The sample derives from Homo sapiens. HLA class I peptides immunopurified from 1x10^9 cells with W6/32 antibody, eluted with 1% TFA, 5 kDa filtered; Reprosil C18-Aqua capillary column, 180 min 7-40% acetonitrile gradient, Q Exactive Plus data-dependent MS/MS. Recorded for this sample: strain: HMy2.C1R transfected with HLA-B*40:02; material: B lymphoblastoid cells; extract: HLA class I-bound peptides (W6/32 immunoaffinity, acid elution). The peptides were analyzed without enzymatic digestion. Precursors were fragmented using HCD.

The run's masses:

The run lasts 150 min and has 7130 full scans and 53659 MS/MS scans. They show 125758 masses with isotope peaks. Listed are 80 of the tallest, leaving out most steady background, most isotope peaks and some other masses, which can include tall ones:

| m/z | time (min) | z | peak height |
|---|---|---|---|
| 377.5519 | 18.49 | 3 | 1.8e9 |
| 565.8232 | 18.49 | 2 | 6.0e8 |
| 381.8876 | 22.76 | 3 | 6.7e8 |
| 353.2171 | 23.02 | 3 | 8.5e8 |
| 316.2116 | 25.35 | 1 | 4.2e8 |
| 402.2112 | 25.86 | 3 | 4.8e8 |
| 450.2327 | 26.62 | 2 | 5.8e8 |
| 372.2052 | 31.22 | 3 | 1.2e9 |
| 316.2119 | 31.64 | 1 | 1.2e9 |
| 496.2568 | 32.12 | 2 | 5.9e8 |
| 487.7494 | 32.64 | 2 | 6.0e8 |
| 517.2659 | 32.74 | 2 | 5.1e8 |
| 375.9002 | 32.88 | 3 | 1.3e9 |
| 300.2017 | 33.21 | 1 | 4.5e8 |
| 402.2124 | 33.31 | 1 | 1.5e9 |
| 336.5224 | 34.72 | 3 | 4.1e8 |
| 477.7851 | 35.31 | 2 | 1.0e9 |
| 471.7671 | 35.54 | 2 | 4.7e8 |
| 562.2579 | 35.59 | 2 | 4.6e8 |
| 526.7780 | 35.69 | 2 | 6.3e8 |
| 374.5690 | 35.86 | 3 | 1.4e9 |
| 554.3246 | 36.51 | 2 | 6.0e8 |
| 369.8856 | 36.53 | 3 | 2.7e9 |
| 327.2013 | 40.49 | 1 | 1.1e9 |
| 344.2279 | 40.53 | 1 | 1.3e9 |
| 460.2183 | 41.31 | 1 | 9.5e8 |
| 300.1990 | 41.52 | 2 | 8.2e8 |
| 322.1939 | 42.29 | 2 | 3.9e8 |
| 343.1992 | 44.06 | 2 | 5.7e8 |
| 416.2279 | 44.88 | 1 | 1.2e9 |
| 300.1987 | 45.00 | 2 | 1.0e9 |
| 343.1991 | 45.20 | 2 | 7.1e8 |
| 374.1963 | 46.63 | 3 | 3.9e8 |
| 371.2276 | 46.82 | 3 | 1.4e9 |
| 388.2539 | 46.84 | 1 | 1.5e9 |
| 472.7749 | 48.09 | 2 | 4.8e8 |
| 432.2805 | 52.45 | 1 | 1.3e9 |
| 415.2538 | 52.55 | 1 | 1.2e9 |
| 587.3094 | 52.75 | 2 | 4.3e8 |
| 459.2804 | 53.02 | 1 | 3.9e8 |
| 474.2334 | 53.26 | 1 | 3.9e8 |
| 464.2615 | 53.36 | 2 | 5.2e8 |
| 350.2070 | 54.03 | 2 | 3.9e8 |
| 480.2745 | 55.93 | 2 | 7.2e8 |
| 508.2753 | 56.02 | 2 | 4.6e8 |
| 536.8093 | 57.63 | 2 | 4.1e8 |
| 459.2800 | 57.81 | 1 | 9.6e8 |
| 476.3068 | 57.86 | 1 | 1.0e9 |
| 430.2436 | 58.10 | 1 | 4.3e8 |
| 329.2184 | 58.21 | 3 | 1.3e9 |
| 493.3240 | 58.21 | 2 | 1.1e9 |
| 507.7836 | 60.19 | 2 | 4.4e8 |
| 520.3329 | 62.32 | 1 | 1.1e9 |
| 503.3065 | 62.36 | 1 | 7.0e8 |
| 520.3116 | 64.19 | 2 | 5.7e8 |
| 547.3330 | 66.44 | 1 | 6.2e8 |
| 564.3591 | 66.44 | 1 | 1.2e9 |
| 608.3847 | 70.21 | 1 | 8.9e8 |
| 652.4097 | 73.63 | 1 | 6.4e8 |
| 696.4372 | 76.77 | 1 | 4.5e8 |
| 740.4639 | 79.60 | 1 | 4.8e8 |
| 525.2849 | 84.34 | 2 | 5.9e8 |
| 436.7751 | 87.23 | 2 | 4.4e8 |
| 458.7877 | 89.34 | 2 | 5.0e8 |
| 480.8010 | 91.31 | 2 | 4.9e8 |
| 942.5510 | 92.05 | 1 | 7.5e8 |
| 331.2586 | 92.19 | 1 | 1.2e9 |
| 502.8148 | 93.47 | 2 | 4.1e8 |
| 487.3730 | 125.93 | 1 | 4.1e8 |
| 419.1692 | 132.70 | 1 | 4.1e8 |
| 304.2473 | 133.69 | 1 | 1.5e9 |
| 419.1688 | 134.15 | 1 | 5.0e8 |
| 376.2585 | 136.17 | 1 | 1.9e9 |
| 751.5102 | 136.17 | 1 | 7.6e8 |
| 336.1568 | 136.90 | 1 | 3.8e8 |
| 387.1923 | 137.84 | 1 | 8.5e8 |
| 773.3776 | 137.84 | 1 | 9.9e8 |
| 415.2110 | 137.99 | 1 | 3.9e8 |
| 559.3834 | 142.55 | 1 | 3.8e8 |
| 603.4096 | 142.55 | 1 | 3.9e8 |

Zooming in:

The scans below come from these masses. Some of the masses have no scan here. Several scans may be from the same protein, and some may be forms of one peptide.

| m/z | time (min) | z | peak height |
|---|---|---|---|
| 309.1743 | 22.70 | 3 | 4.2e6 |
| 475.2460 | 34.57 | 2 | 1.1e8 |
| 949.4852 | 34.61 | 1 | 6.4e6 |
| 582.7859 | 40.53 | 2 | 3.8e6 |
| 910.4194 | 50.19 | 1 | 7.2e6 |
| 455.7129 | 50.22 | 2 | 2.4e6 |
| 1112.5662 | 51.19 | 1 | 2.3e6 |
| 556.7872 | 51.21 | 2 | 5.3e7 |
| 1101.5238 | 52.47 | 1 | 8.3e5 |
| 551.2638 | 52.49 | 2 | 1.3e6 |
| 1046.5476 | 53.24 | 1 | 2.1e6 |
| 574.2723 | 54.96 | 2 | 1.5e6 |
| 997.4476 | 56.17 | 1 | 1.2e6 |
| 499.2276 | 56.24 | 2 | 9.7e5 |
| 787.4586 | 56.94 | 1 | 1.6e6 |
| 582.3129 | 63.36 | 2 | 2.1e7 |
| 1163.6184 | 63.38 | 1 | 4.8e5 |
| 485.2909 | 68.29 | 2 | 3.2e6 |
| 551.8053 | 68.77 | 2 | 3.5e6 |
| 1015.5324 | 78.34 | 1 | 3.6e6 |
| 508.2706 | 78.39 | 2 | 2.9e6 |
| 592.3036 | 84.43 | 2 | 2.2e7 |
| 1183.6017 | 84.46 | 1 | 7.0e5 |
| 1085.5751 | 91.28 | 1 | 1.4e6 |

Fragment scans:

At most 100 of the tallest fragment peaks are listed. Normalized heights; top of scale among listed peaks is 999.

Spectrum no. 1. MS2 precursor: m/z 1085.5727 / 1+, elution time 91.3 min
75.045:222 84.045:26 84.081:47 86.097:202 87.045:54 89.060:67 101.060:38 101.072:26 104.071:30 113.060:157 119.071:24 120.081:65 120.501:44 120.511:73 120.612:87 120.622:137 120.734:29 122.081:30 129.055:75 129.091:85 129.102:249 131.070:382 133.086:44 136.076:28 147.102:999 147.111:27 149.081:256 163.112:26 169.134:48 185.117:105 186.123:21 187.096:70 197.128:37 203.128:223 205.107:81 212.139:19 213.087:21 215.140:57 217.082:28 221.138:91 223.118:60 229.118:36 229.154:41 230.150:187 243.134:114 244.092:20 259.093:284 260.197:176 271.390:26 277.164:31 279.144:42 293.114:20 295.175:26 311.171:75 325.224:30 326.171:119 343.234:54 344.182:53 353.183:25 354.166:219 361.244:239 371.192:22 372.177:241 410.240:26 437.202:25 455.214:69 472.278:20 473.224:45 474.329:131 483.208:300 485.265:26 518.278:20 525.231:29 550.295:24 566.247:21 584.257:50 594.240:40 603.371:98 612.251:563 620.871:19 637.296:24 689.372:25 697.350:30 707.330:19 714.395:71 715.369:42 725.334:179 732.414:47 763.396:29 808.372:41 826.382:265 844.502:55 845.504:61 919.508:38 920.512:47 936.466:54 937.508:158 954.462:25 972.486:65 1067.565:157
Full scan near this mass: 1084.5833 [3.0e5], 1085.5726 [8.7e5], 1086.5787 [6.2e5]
Fragment assignments:
mz,ion
84.045,a1
84.081,immonium K-NH3
86.097,immonium L/I
101.072,immonium Q
213.087,a2
260.197,y2
326.171,a3
343.234,y3-H2O
344.182,int. ELT
354.166,b3
361.244,y3
372.177,int. EIE
455.214,a4
472.278,int. ELTK
473.224,int. EELT
474.329,y4
483.208,b4
584.257,a5
594.240,b5-H2O
603.371,y5
612.251,b5
707.330,b6-H2O
725.334,b6
732.414,y6
808.372,b7-H2O
826.382,b7
845.504,y7
936.466,b8-H2O
1067.565,precursor-H2O
Peptide call: (-17.03)-QEIEELTKI
Est. probability: 99%

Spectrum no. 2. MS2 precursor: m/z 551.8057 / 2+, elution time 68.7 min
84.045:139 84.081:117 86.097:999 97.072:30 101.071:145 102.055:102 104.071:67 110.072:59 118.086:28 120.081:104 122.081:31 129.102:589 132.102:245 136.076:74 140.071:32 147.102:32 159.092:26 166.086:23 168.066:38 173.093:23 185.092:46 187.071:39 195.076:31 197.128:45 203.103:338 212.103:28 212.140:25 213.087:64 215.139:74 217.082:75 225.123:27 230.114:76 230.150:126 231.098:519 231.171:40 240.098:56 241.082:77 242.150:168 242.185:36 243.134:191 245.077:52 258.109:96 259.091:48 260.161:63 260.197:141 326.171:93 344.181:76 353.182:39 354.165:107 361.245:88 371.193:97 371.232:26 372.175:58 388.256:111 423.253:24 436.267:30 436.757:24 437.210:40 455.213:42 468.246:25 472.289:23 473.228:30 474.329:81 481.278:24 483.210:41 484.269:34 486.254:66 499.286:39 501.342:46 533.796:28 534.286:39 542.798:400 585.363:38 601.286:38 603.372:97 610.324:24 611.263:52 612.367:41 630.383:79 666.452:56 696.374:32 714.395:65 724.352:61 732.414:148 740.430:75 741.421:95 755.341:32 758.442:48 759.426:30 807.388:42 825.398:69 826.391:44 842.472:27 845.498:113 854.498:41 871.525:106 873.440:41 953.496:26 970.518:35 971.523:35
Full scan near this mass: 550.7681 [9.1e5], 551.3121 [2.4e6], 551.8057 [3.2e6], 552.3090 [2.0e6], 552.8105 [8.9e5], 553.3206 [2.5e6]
Relative to scan 1, this peptide measures about 17.03 Da heavier. Shared peaks include that scan's y2, y3, y4, y5, y6 and y7. Shifted by that mass: that scan's b3 to 371.193.
Fragment assignments:
mz,ion
84.045,immonium E-H2O
84.081,immonium K-NH3
86.097,immonium L/I
101.071,a1
102.055,immonium E
132.102,y1
197.128,int. LT-H2O
212.140,int. TK-H2O
215.139,int. LT
225.123,int. EI-H2O
230.114,a2
230.150,int. TK
231.098,int. EE-CO
240.098,b2-H2O
241.082,b2-NH3
242.185,y2-H2O
243.134,int. EI
258.109,b2
259.091,int. EE
260.197,y2
326.171,int. ELT-H2O
344.181,int. ELT
353.182,b3-H2O
354.165,b3-NH3
361.245,y3
371.193,b3
372.175,int. EIE
423.253,y7(2+)
473.228,int. EELT
474.329,y4
483.210,b4-NH3
486.254,b8(2+)
542.798,precursor-H2O(2+)
585.363,y5-H2O
603.372,y5
611.263,b5-H2O
724.352,b6-H2O
732.414,y6
825.398,b7-H2O
826.391,b7-NH3
845.498,y7
953.496,b8-H2O
Peptide call: QEIEELTKI
Est. probability: 99%

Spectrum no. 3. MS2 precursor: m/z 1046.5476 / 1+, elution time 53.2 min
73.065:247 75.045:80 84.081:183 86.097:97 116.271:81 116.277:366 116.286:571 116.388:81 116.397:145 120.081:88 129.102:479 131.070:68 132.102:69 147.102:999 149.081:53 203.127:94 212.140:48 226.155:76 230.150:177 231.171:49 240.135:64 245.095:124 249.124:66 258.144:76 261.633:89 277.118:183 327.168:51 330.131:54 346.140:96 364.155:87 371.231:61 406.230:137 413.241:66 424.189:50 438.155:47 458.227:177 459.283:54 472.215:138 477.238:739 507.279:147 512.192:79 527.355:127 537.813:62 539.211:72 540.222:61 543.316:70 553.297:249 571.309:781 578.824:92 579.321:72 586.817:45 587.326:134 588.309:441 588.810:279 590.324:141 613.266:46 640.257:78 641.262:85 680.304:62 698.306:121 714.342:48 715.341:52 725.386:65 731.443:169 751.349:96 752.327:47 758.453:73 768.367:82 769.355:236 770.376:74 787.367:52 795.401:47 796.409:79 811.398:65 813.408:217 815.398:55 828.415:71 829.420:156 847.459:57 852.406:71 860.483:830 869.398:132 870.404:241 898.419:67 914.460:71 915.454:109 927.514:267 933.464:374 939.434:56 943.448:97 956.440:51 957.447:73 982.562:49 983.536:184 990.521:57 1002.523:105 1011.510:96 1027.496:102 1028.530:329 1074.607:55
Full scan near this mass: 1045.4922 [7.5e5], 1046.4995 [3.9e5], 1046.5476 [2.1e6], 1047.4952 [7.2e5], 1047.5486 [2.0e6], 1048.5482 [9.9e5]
Fragment assignments:
mz,ion
86.097,immonium L/I
132.102,y1
472.215,b4
698.306,b7-NH3
715.341,b7
731.443,y7
811.398,b8-NH3
828.415,b8
860.483,y8
898.419,b9-NH3
915.454,b9
1028.530,precursor-H2O
Peptide call: GEERATAISL
Est. probability: 90%
Likely also present: AEEKLPM(+15.99)TL [z=1] - b3 330.131, b4 458.227, y4 477.238, b5 571.309, y5 590.324, b7 815.398, y7 847.459

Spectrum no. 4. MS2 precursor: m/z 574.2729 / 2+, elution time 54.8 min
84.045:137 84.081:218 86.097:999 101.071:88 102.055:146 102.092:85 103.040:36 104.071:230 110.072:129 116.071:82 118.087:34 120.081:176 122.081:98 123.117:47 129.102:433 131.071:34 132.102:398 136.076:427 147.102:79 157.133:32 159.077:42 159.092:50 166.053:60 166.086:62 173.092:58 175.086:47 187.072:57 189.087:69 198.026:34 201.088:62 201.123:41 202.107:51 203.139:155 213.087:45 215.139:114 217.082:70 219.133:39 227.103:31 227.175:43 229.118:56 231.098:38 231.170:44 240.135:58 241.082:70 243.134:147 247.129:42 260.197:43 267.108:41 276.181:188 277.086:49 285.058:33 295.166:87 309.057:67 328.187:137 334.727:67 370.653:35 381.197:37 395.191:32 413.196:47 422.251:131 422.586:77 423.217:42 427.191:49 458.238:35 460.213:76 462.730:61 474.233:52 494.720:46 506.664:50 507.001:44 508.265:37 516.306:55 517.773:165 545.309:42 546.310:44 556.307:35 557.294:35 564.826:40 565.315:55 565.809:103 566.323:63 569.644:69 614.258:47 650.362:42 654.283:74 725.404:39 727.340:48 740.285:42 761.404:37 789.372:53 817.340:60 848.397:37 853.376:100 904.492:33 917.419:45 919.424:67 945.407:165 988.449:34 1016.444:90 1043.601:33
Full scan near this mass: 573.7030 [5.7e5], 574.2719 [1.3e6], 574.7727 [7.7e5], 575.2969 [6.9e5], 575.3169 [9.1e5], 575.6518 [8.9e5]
Fragment assignments:
mz,ion
84.045,a1
86.097,immonium L/I
101.071,immonium Q
102.055,immonium E
132.102,y1
136.076,immonium Y
203.139,y2
213.087,a2
241.082,b2
381.197,y6-NH3(2+)
650.362,y5
654.283,b5
817.340,b6
945.407,b7
988.449,a8
1016.444,b8
Peptide call: (-17.03)-QEEQRYQAL
Est. probability: 99%

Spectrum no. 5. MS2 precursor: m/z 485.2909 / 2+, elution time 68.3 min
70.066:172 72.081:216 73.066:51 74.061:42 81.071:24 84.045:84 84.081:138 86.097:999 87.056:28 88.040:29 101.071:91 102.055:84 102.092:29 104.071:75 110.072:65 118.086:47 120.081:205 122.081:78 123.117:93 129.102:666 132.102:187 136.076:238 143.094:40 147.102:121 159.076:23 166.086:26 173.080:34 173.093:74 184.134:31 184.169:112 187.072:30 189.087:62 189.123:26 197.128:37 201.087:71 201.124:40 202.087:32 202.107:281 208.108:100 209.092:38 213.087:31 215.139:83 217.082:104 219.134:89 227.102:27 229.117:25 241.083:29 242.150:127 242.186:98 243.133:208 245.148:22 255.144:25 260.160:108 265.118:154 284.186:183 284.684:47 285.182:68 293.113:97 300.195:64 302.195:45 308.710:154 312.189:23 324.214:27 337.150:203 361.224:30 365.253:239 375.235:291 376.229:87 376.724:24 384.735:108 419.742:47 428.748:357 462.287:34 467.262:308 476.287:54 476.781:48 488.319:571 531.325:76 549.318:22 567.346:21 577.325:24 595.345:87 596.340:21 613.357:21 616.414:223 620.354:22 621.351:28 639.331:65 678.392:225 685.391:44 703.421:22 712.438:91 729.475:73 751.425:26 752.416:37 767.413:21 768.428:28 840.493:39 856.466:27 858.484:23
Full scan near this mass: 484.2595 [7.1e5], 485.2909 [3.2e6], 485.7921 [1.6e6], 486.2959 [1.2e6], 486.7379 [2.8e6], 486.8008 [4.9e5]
Fragment assignments:
mz,ion
84.045,a1
84.081,immonium K-NH3
86.097,immonium L/I
101.071,immonium Q
102.055,immonium E
132.102,y1
201.124,y2-H2O
213.087,a2
219.134,y2
241.083,b2
300.195,y5-NH3(2+)
308.710,y5(2+)
365.253,y6(2+)
375.235,y3
376.229,b6(2+)
419.742,b7(2+)
476.287,precursor-H2O(2+)
476.781,precursor-NH3(2+)
488.319,y4
595.345,b5
616.414,y5
Peptide call: (-17.03)-QELKLRSL
Est. probability: 99%

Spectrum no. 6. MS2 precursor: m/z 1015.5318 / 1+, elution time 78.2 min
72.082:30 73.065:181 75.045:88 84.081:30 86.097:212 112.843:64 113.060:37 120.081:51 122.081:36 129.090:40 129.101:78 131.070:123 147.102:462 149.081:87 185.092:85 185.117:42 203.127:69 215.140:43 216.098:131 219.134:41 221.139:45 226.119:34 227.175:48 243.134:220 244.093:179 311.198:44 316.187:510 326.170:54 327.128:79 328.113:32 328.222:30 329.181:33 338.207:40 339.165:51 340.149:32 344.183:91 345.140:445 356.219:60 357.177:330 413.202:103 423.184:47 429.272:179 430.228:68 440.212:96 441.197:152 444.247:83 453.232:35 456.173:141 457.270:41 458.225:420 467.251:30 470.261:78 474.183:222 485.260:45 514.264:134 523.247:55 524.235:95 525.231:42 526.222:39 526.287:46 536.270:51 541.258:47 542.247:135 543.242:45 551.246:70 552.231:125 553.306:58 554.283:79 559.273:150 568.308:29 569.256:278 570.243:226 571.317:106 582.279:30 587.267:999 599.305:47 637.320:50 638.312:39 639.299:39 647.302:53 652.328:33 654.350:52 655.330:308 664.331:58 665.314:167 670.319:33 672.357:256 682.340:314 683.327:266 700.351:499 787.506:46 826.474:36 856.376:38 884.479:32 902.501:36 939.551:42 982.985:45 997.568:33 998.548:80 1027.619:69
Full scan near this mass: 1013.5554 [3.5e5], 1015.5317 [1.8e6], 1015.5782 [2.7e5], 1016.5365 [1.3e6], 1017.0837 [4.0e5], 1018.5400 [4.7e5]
Fragment assignments:
mz,ion
86.097,immonium L/I
185.092,int. PS
215.140,a2
216.098,int. TN
219.134,y2
243.134,b2
244.093,int. NE
316.187,y3
327.128,int. ETN-H2O
339.165,int. NEI-H2O
344.183,b3
345.140,int. ETN
357.177,int. NEI
429.272,y4
430.228,a4
440.212,b4-H2O
441.197,b4-NH3
458.225,b4
474.183,int. ETNE
559.273,a5
569.256,b5-H2O
570.243,b5-NH3
587.267,b5
654.350,y6-H2O
655.330,y6-NH3
672.357,y6
682.340,b6-H2O
683.327,b6-NH3
700.351,b6
Peptide call: LETNEIPSL
Est. probability: 99%

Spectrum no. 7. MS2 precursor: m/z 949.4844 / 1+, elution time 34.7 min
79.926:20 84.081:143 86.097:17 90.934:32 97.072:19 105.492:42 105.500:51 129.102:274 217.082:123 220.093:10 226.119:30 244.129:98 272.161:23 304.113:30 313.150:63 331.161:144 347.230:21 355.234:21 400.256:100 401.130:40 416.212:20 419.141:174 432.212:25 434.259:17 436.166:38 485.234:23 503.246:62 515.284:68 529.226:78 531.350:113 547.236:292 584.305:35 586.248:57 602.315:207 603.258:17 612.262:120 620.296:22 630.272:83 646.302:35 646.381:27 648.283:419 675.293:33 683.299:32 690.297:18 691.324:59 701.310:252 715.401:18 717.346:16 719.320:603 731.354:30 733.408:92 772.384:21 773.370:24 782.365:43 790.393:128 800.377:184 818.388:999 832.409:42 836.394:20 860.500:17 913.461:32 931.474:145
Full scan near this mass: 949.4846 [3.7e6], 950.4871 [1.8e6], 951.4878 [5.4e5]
Fragment assignments:
mz,ion
84.081,immonium K-NH3
86.097,immonium L/I
217.082,b2
244.129,int. DK
272.161,int. TAV
304.113,b3
313.150,int. SDK-H2O
331.161,int. SDK
400.256,int. KTAV
401.130,b4-H2O
416.212,int. DKTA
419.141,b4
432.212,int. SDKT
529.226,b5-H2O
531.350,y5
547.236,b5
630.272,b6-H2O
646.381,y6
648.283,b6
691.324,a7
701.310,b7-H2O
715.401,y7-H2O
719.320,b7
733.408,y7
790.393,a8
800.377,b8-H2O
818.388,b8
931.474,precursor-H2O
Peptide call: SESDKTAVL
Est. probability: 99%

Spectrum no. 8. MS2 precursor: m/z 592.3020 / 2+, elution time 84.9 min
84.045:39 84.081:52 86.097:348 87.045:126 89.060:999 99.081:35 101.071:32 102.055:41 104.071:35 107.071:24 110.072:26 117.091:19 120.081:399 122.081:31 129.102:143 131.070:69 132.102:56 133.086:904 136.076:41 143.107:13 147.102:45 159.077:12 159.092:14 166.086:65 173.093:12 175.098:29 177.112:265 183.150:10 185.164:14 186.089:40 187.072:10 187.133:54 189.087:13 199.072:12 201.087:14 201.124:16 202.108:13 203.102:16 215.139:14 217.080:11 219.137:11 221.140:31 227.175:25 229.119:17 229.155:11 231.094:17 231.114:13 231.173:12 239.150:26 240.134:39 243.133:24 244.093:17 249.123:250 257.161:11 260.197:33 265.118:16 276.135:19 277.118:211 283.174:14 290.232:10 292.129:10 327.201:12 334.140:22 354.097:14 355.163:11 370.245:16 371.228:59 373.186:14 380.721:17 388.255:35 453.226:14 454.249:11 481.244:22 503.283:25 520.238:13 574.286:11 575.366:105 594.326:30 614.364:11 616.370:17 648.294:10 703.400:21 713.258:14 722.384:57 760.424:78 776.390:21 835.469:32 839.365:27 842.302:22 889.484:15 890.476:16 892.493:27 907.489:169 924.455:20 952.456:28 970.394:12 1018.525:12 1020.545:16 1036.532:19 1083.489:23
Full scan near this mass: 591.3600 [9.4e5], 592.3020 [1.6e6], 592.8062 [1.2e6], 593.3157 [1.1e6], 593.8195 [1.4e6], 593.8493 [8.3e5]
Fragment assignments:
mz,ion
84.045,immonium E-H2O
84.081,immonium K-NH3
86.097,immonium L/I
101.071,immonium Q
102.055,immonium E
120.081,immonium F
132.102,y1
249.123,a2
260.197,y2
277.118,b2
292.129,int. FGS
334.140,int. EFG
370.245,y3-H2O
371.228,y3-NH3
388.255,y3
454.249,y8(2+)
503.283,y4
616.370,y5
703.400,y6
760.424,y7
889.484,y8-H2O
907.489,y8
1018.525,y9-H2O
1036.532,y9
Peptide call: FEFGSLDQKL
Est. probability: 99%

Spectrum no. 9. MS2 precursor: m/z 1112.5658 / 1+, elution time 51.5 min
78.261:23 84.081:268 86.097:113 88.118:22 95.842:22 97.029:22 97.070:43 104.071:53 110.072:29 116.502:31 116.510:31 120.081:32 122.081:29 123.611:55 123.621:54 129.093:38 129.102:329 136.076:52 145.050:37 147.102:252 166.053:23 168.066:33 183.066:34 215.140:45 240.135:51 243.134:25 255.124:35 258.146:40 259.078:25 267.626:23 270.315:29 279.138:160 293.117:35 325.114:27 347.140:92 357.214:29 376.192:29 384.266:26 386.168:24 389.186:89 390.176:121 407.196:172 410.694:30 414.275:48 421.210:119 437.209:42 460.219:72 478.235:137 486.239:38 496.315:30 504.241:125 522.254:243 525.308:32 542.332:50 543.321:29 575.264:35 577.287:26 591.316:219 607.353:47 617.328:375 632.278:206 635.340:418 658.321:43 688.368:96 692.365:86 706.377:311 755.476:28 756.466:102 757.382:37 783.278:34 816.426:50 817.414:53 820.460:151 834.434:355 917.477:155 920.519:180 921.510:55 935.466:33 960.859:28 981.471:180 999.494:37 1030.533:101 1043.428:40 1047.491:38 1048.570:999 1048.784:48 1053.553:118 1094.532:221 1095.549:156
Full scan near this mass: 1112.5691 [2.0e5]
Fragment assignments:
mz,ion
84.081,immonium K-NH3
86.097,immonium L/I
136.076,immonium Y
215.140,y2-CH4SO
240.135,int. EK-H2O
258.146,int. EK
279.138,y2
293.117,b2
347.140,int. AQM(+15.99)
389.186,y3-H2O
407.196,y3
414.275,int. KTIA
421.210,b3
460.219,y4-H2O
478.235,y4
504.241,b4-H2O
522.254,b4
591.316,y5
617.328,b5-H2O
635.340,b5
688.368,b6-H2O
692.365,y6
706.377,b6
756.466,y7-CH4SO
816.426,b7-H2O
817.414,b7-NH3
820.460,y7
834.434,b7
917.477,b8-CH4SO
981.471,b8
1048.570,precursor-CH4SO
1095.549,precursor-NH3
Peptide call: YEKTIAQM(+15.99)I
Est. probability: 99%

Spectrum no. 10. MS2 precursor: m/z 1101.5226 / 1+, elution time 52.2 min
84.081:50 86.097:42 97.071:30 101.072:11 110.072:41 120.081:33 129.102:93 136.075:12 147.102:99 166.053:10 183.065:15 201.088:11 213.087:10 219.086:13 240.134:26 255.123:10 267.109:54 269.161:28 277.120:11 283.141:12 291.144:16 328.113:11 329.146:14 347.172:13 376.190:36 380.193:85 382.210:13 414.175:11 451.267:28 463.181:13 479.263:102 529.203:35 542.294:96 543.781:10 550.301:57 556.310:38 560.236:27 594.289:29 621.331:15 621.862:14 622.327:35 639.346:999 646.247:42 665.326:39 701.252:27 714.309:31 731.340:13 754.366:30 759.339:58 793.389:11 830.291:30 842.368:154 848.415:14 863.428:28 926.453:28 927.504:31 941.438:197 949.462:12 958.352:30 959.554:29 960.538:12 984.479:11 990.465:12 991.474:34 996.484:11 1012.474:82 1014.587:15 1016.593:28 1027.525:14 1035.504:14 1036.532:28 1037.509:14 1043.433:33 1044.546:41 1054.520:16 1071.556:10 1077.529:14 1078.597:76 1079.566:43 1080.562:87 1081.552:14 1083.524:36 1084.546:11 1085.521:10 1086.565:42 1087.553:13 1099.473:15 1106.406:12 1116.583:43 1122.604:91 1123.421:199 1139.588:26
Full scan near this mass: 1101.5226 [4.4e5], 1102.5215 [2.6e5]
Fragment assignments:
mz,ion
101.072,immonium Q
120.081,immonium F
201.088,int. EA
213.087,int. DP
277.120,b2
283.141,int. PGQ
380.193,int. PPGQ
382.210,int. PGQV
463.181,b4
479.263,int. PPGQV
542.294,y6
550.301,int. PPGQVA
560.236,b5
639.346,y7
714.309,b7
754.366,y8
842.368,b8
941.438,b9
984.479,a10
1012.474,b10
Peptide call: FEADPPGQVAA
Est. probability: 99%

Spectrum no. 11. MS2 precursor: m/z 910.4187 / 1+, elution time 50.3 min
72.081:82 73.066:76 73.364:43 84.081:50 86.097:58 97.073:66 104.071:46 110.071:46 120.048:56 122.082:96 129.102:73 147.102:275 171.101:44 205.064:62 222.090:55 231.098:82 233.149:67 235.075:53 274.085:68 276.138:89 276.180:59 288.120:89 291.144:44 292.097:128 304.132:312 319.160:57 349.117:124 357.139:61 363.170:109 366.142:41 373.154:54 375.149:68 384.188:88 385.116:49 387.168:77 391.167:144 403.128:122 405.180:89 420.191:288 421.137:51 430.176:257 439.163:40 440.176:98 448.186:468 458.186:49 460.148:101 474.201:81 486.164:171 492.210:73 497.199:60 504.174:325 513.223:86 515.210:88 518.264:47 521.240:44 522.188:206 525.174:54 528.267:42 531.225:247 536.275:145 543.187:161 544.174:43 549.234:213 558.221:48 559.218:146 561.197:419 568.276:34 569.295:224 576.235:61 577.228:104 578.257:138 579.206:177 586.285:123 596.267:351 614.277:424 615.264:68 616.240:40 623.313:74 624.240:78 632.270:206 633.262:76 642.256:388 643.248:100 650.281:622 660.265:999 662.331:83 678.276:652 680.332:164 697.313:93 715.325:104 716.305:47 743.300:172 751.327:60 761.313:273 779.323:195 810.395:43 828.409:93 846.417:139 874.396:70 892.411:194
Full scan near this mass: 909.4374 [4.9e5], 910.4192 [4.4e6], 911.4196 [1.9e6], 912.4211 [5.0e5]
Fragment assignments:
mz,ion
72.081,immonium V
86.097,immonium L/I
231.098,b2
233.149,y2
274.085,int. GSM(+15.99)-H2O
288.120,b3
292.097,int. GSM(+15.99)
304.132,int. M(+15.99)GV
349.117,int. GSM(+15.99)G
357.139,b4-H2O
375.149,b4
391.167,int. SM(+15.99)GV
405.180,int. M(+15.99)GVT
421.137,int. EGSM(+15.99)
458.186,b5-CH4SO
504.174,b5-H2O
515.210,b6-CH4SO
518.264,y5-H2O
522.188,b5
536.275,y5
561.197,b6-H2O
579.206,b6
614.277,b7-CH4SO
623.313,y6
650.281,a7
660.265,b7-H2O
662.331,y7-H2O
678.276,b7
680.332,y7
715.325,b8-CH4SO
751.327,a8
761.313,b8-H2O
779.323,b8
846.417,precursor-CH4SO
892.411,precursor-H2O
Peptide call: TEGSM(+15.99)GVTL
Est. probability: 99%

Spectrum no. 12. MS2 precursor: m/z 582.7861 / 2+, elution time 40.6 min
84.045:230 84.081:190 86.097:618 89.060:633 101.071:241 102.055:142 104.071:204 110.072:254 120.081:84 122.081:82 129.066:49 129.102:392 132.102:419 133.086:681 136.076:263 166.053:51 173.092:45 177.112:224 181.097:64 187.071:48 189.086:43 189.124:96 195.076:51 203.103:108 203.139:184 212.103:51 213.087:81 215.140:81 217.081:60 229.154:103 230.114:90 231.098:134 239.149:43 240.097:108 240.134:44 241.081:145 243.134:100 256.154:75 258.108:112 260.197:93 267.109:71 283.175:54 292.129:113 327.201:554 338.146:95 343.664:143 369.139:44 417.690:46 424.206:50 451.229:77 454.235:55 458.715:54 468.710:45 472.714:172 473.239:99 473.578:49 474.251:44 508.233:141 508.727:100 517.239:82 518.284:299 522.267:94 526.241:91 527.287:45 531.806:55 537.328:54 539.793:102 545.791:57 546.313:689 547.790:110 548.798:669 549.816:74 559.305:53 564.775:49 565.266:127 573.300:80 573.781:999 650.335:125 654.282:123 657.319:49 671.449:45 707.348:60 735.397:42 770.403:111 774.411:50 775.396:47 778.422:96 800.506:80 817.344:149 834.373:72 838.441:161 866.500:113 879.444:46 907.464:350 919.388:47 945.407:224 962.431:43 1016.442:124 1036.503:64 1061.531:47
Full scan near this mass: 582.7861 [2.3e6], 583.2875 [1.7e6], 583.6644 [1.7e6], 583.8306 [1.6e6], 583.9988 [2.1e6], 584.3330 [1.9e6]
Compared with scan 4, the neutral mass is about 17.03 Da heavier. Shared peaks include scan 4's y1 and y2. Moved by the same mass: that scan's b2 to 258.108, b6 to 834.373, b7 to 962.431.
Fragment assignments:
mz,ion
84.045,immonium E-H2O
86.097,immonium L/I
101.071,a1
102.055,immonium E
132.102,y1
136.076,immonium Y
203.139,y2
230.114,a2
240.097,b2-H2O
241.081,b2-NH3
258.108,b2
369.139,b3-H2O
417.690,b6(2+)
454.235,y7(2+)
472.714,b7-H2O(2+)
508.233,b8-H2O(2+)
508.727,b8-NH3(2+)
517.239,b8(2+)
573.781,precursor-H2O(2+)
654.282,b5-NH3
778.422,y6
817.344,b6-NH3
834.373,b6
907.464,y7
945.407,b7-NH3
962.431,b7
1016.442,b8-NH3
1036.503,y8
Peptide call: QEEQRYQAL
Est. probability: 99%

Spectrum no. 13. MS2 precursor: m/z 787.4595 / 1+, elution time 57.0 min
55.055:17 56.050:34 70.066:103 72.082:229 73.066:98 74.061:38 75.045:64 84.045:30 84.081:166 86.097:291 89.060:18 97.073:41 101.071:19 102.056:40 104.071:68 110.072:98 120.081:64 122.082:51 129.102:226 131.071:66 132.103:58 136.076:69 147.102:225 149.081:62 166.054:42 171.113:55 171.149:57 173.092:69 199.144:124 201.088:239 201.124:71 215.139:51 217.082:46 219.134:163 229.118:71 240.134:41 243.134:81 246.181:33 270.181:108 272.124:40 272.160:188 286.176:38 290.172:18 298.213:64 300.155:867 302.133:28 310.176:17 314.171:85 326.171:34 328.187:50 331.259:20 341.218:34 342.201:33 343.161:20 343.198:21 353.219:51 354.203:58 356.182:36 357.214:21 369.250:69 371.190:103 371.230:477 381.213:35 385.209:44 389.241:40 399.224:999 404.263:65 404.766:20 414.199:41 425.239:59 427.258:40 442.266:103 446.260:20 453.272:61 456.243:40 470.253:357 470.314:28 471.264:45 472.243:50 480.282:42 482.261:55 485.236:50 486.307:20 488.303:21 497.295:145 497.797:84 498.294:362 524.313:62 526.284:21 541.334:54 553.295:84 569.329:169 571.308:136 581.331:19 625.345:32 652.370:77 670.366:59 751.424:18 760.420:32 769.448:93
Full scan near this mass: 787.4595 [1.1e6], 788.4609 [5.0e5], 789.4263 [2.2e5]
Fragment assignments:
mz,ion
72.082,immonium V
74.061,immonium T
84.045,immonium E-H2O
102.056,immonium E
171.113,int. VA
171.149,int. VV-CO
173.092,a2
199.144,int. VV
201.088,b2
201.124,y2-H2O
219.134,y2
229.118,int. EV
270.181,int. VVA
272.160,a3
290.172,y3
298.213,int. VVV
300.155,b3
310.176,int. EVV-H2O
328.187,int. EVV
369.250,int. VVVA
371.230,y4-H2O
381.213,b4-H2O
389.241,y4
399.224,b4
427.258,int. EVVV
480.282,b5-H2O
488.303,y5
498.294,b5
541.334,a6
569.329,b6
652.370,b7-H2O
769.448,precursor-H2O
Peptide call: AEVVVATV
Est. probability: 99%

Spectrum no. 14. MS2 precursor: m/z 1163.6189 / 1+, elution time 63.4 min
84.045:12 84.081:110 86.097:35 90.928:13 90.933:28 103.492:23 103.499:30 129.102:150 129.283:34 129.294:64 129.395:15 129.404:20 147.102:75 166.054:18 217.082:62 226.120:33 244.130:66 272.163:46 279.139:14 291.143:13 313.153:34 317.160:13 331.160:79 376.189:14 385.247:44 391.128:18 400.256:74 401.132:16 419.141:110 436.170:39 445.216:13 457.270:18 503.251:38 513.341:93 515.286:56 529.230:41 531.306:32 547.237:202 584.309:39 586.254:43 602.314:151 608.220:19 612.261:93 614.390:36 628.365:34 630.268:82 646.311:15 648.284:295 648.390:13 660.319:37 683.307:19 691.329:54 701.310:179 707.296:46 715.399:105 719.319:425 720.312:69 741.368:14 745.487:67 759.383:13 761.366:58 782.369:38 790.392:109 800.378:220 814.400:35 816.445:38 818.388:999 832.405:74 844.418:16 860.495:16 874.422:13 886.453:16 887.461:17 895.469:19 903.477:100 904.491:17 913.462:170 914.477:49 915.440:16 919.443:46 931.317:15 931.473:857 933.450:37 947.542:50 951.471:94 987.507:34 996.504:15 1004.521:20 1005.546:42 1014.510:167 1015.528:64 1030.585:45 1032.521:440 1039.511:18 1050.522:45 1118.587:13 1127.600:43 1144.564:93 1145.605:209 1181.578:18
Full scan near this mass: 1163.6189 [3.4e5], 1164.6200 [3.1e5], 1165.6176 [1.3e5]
Compared with scan 7, the neutral mass is about 214.13 Da heavier. Shared peaks include that scan's b2, b4, b5, b6, b7 and b8. Shifted by that mass: that scan's y5 to 745.487 (y7 here), y7 to 947.542 (y9 here).
Fragment assignments:
mz,ion
84.045,immonium E-H2O
84.081,immonium K-NH3
86.097,immonium L/I
217.082,b2
244.130,int. DK
272.163,int. TAV
313.153,int. SDK-H2O
331.160,int. SDK
385.247,int. TAVL
400.256,int. KTAV
419.141,b4
529.230,b5-H2O
547.237,b5
630.268,b6-H2O
648.284,b6
691.329,a7
701.310,b7-H2O
719.319,b7
745.487,y7
790.392,a8
800.378,b8-H2O
818.388,b8
903.477,a9
913.462,b9-H2O
931.473,b9
947.542,y9
1004.521,a10
1014.510,b10-H2O
1032.521,b10
1145.605,precursor-H2O
Peptide call: SESDKTAVLTL
Est. probability: 99%

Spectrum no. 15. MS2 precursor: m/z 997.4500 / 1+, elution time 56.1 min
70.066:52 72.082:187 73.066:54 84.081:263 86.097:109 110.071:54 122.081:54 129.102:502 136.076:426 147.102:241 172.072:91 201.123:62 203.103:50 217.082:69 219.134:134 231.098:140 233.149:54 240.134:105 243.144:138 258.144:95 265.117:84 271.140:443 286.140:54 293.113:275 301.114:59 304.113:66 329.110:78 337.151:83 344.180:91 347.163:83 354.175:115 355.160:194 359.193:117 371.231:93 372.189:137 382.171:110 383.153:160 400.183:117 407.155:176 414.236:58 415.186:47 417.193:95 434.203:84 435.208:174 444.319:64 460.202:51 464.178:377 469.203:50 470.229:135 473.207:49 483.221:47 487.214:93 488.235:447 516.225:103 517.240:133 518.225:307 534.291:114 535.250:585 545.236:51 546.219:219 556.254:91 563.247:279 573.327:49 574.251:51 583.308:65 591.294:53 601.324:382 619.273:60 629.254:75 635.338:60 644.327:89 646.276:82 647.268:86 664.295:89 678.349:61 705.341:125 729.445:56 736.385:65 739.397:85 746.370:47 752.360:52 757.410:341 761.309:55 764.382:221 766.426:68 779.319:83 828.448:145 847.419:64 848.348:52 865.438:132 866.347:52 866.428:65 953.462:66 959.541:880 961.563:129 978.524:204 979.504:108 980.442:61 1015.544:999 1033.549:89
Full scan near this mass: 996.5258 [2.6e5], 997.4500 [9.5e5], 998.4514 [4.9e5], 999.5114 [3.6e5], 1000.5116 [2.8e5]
Fragment assignments:
mz,ion
72.082,immonium V
86.097,immonium L/I
136.076,immonium Y
201.123,y2-H2O
219.134,y2
240.134,int. GVT-H2O
258.144,int. GVT
265.117,a2
271.140,int. NGV
293.113,b2
301.114,int. ENG
304.113,int. TDS
372.189,int. NGVT
400.183,int. ENGV
407.155,b3
417.193,y4-H2O
435.208,y4
464.178,b4
535.250,a5
545.236,b5-H2O
546.219,b5-NH3
563.247,b5
591.294,y6
646.276,b6-H2O
647.268,b6-NH3
664.295,b6
705.341,y7
761.309,b7-H2O
779.319,b7
848.348,b8-H2O
866.347,b8
Peptide call: YENGVTDSL
Est. probability: 99%

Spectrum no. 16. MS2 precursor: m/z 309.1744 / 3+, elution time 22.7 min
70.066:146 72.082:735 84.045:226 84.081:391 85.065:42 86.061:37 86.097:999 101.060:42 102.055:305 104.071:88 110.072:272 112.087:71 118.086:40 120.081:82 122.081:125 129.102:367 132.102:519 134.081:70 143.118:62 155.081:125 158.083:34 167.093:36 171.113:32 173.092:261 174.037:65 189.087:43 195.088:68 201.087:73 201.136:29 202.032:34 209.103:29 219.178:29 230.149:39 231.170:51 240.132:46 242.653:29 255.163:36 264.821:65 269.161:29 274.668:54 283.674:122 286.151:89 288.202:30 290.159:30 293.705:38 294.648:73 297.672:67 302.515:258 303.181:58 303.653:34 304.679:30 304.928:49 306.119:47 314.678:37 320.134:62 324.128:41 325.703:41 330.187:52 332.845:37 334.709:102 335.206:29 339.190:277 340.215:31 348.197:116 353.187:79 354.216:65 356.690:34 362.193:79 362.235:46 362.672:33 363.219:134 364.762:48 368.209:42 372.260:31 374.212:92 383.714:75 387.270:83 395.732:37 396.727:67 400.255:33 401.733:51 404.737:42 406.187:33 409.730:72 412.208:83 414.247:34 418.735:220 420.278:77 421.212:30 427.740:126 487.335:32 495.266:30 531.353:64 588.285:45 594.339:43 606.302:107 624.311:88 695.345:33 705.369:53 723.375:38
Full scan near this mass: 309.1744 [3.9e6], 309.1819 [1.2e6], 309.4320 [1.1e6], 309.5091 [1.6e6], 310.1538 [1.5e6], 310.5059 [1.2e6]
Fragment assignments:
mz,ion
72.082,immonium V
84.045,immonium E-H2O
84.081,immonium K-NH3
86.097,immonium L/I
102.055,immonium E
110.072,immonium H
132.102,y1
173.092,a2
201.087,b2
231.170,y2
303.653,b6-H2O(2+)
306.119,int. EGH-H2O
324.128,int. EGH
325.703,y6-H2O(2+)
334.709,y6(2+)
354.216,y7-H2O(2+)
363.219,y7(2+)
400.255,int. TKAV
418.735,y8-H2O(2+)
427.740,y8(2+)
531.353,y5
606.302,b6-H2O
624.311,b6
695.345,b7
Peptide call: AEGHTKAVL
Est. probability: 99%

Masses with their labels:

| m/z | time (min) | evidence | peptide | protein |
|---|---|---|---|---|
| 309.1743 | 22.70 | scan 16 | AEGHTKAVL | KIF21A |
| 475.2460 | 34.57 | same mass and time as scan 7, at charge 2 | SESDKTAVL | TACC1 |
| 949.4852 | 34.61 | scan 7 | SESDKTAVL | TACC1 |
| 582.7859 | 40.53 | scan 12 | QEEQRYQAL | TACC1 |
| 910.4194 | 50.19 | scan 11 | TEGSM(+15.99)GVTL | TACC1 |
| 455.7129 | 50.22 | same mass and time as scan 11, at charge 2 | TEGSM(+15.99)GVTL | TACC1 |
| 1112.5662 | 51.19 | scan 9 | YEKTIAQM(+15.99)I | TACC1 (or a close relative) |
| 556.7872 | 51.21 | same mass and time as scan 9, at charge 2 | YEKTIAQM(+15.99)I | TACC1 (or a close relative) |
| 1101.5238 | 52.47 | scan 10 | FEADPPGQVAA | DNPH1 |
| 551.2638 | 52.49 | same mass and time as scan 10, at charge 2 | FEADPPGQVAA | DNPH1 |
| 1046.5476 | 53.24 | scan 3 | GEERATAISL | SUPT5H |
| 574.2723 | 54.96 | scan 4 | (-17.03)-QEEQRYQAL | TACC1 |
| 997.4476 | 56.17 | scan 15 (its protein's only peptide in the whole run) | YENGVTDSL | CYP20A1 (rests on one peptide) |
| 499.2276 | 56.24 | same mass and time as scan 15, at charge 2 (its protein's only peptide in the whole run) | YENGVTDSL | CYP20A1 (rests on one peptide) |
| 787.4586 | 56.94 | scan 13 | AEVVVATV | MRTFA |
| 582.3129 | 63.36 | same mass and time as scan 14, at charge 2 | SESDKTAVLTL | TACC1 |
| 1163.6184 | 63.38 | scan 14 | SESDKTAVLTL | TACC1 |
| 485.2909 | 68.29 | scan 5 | (-17.03)-QELKLRSL | MRTFA |
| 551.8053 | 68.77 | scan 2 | QEIEELTKI | TACC1 |
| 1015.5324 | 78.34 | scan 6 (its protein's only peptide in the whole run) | LETNEIPSL | WRNIP1 (rests on one peptide) |
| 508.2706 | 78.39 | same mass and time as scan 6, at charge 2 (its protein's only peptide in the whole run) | LETNEIPSL | WRNIP1 (rests on one peptide) |
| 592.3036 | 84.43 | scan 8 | FEFGSLDQKL | PUM2 |
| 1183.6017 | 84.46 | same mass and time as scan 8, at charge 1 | FEFGSLDQKL | PUM2 |
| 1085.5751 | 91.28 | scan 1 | (-17.03)-QEIEELTKI | TACC1 |

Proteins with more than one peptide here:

- Scans 1, 2, 4, 7, 9, 11, 12 and 14: 6 peptides of Transforming acidic coiled-coil-containing protein 1 (TACC1, O75410). These scans cover residues 197-205, 599-609, 645-653, 725-733 and 785-793 of its 805 residues. 1 of the peptides could also come from a close relative.
- Scans 5 and 13: 2 peptides of Myocardin-related transcription factor A (MRTFA, Q969V6). These scans cover residues 357-364 and 429-436 of its 931 residues.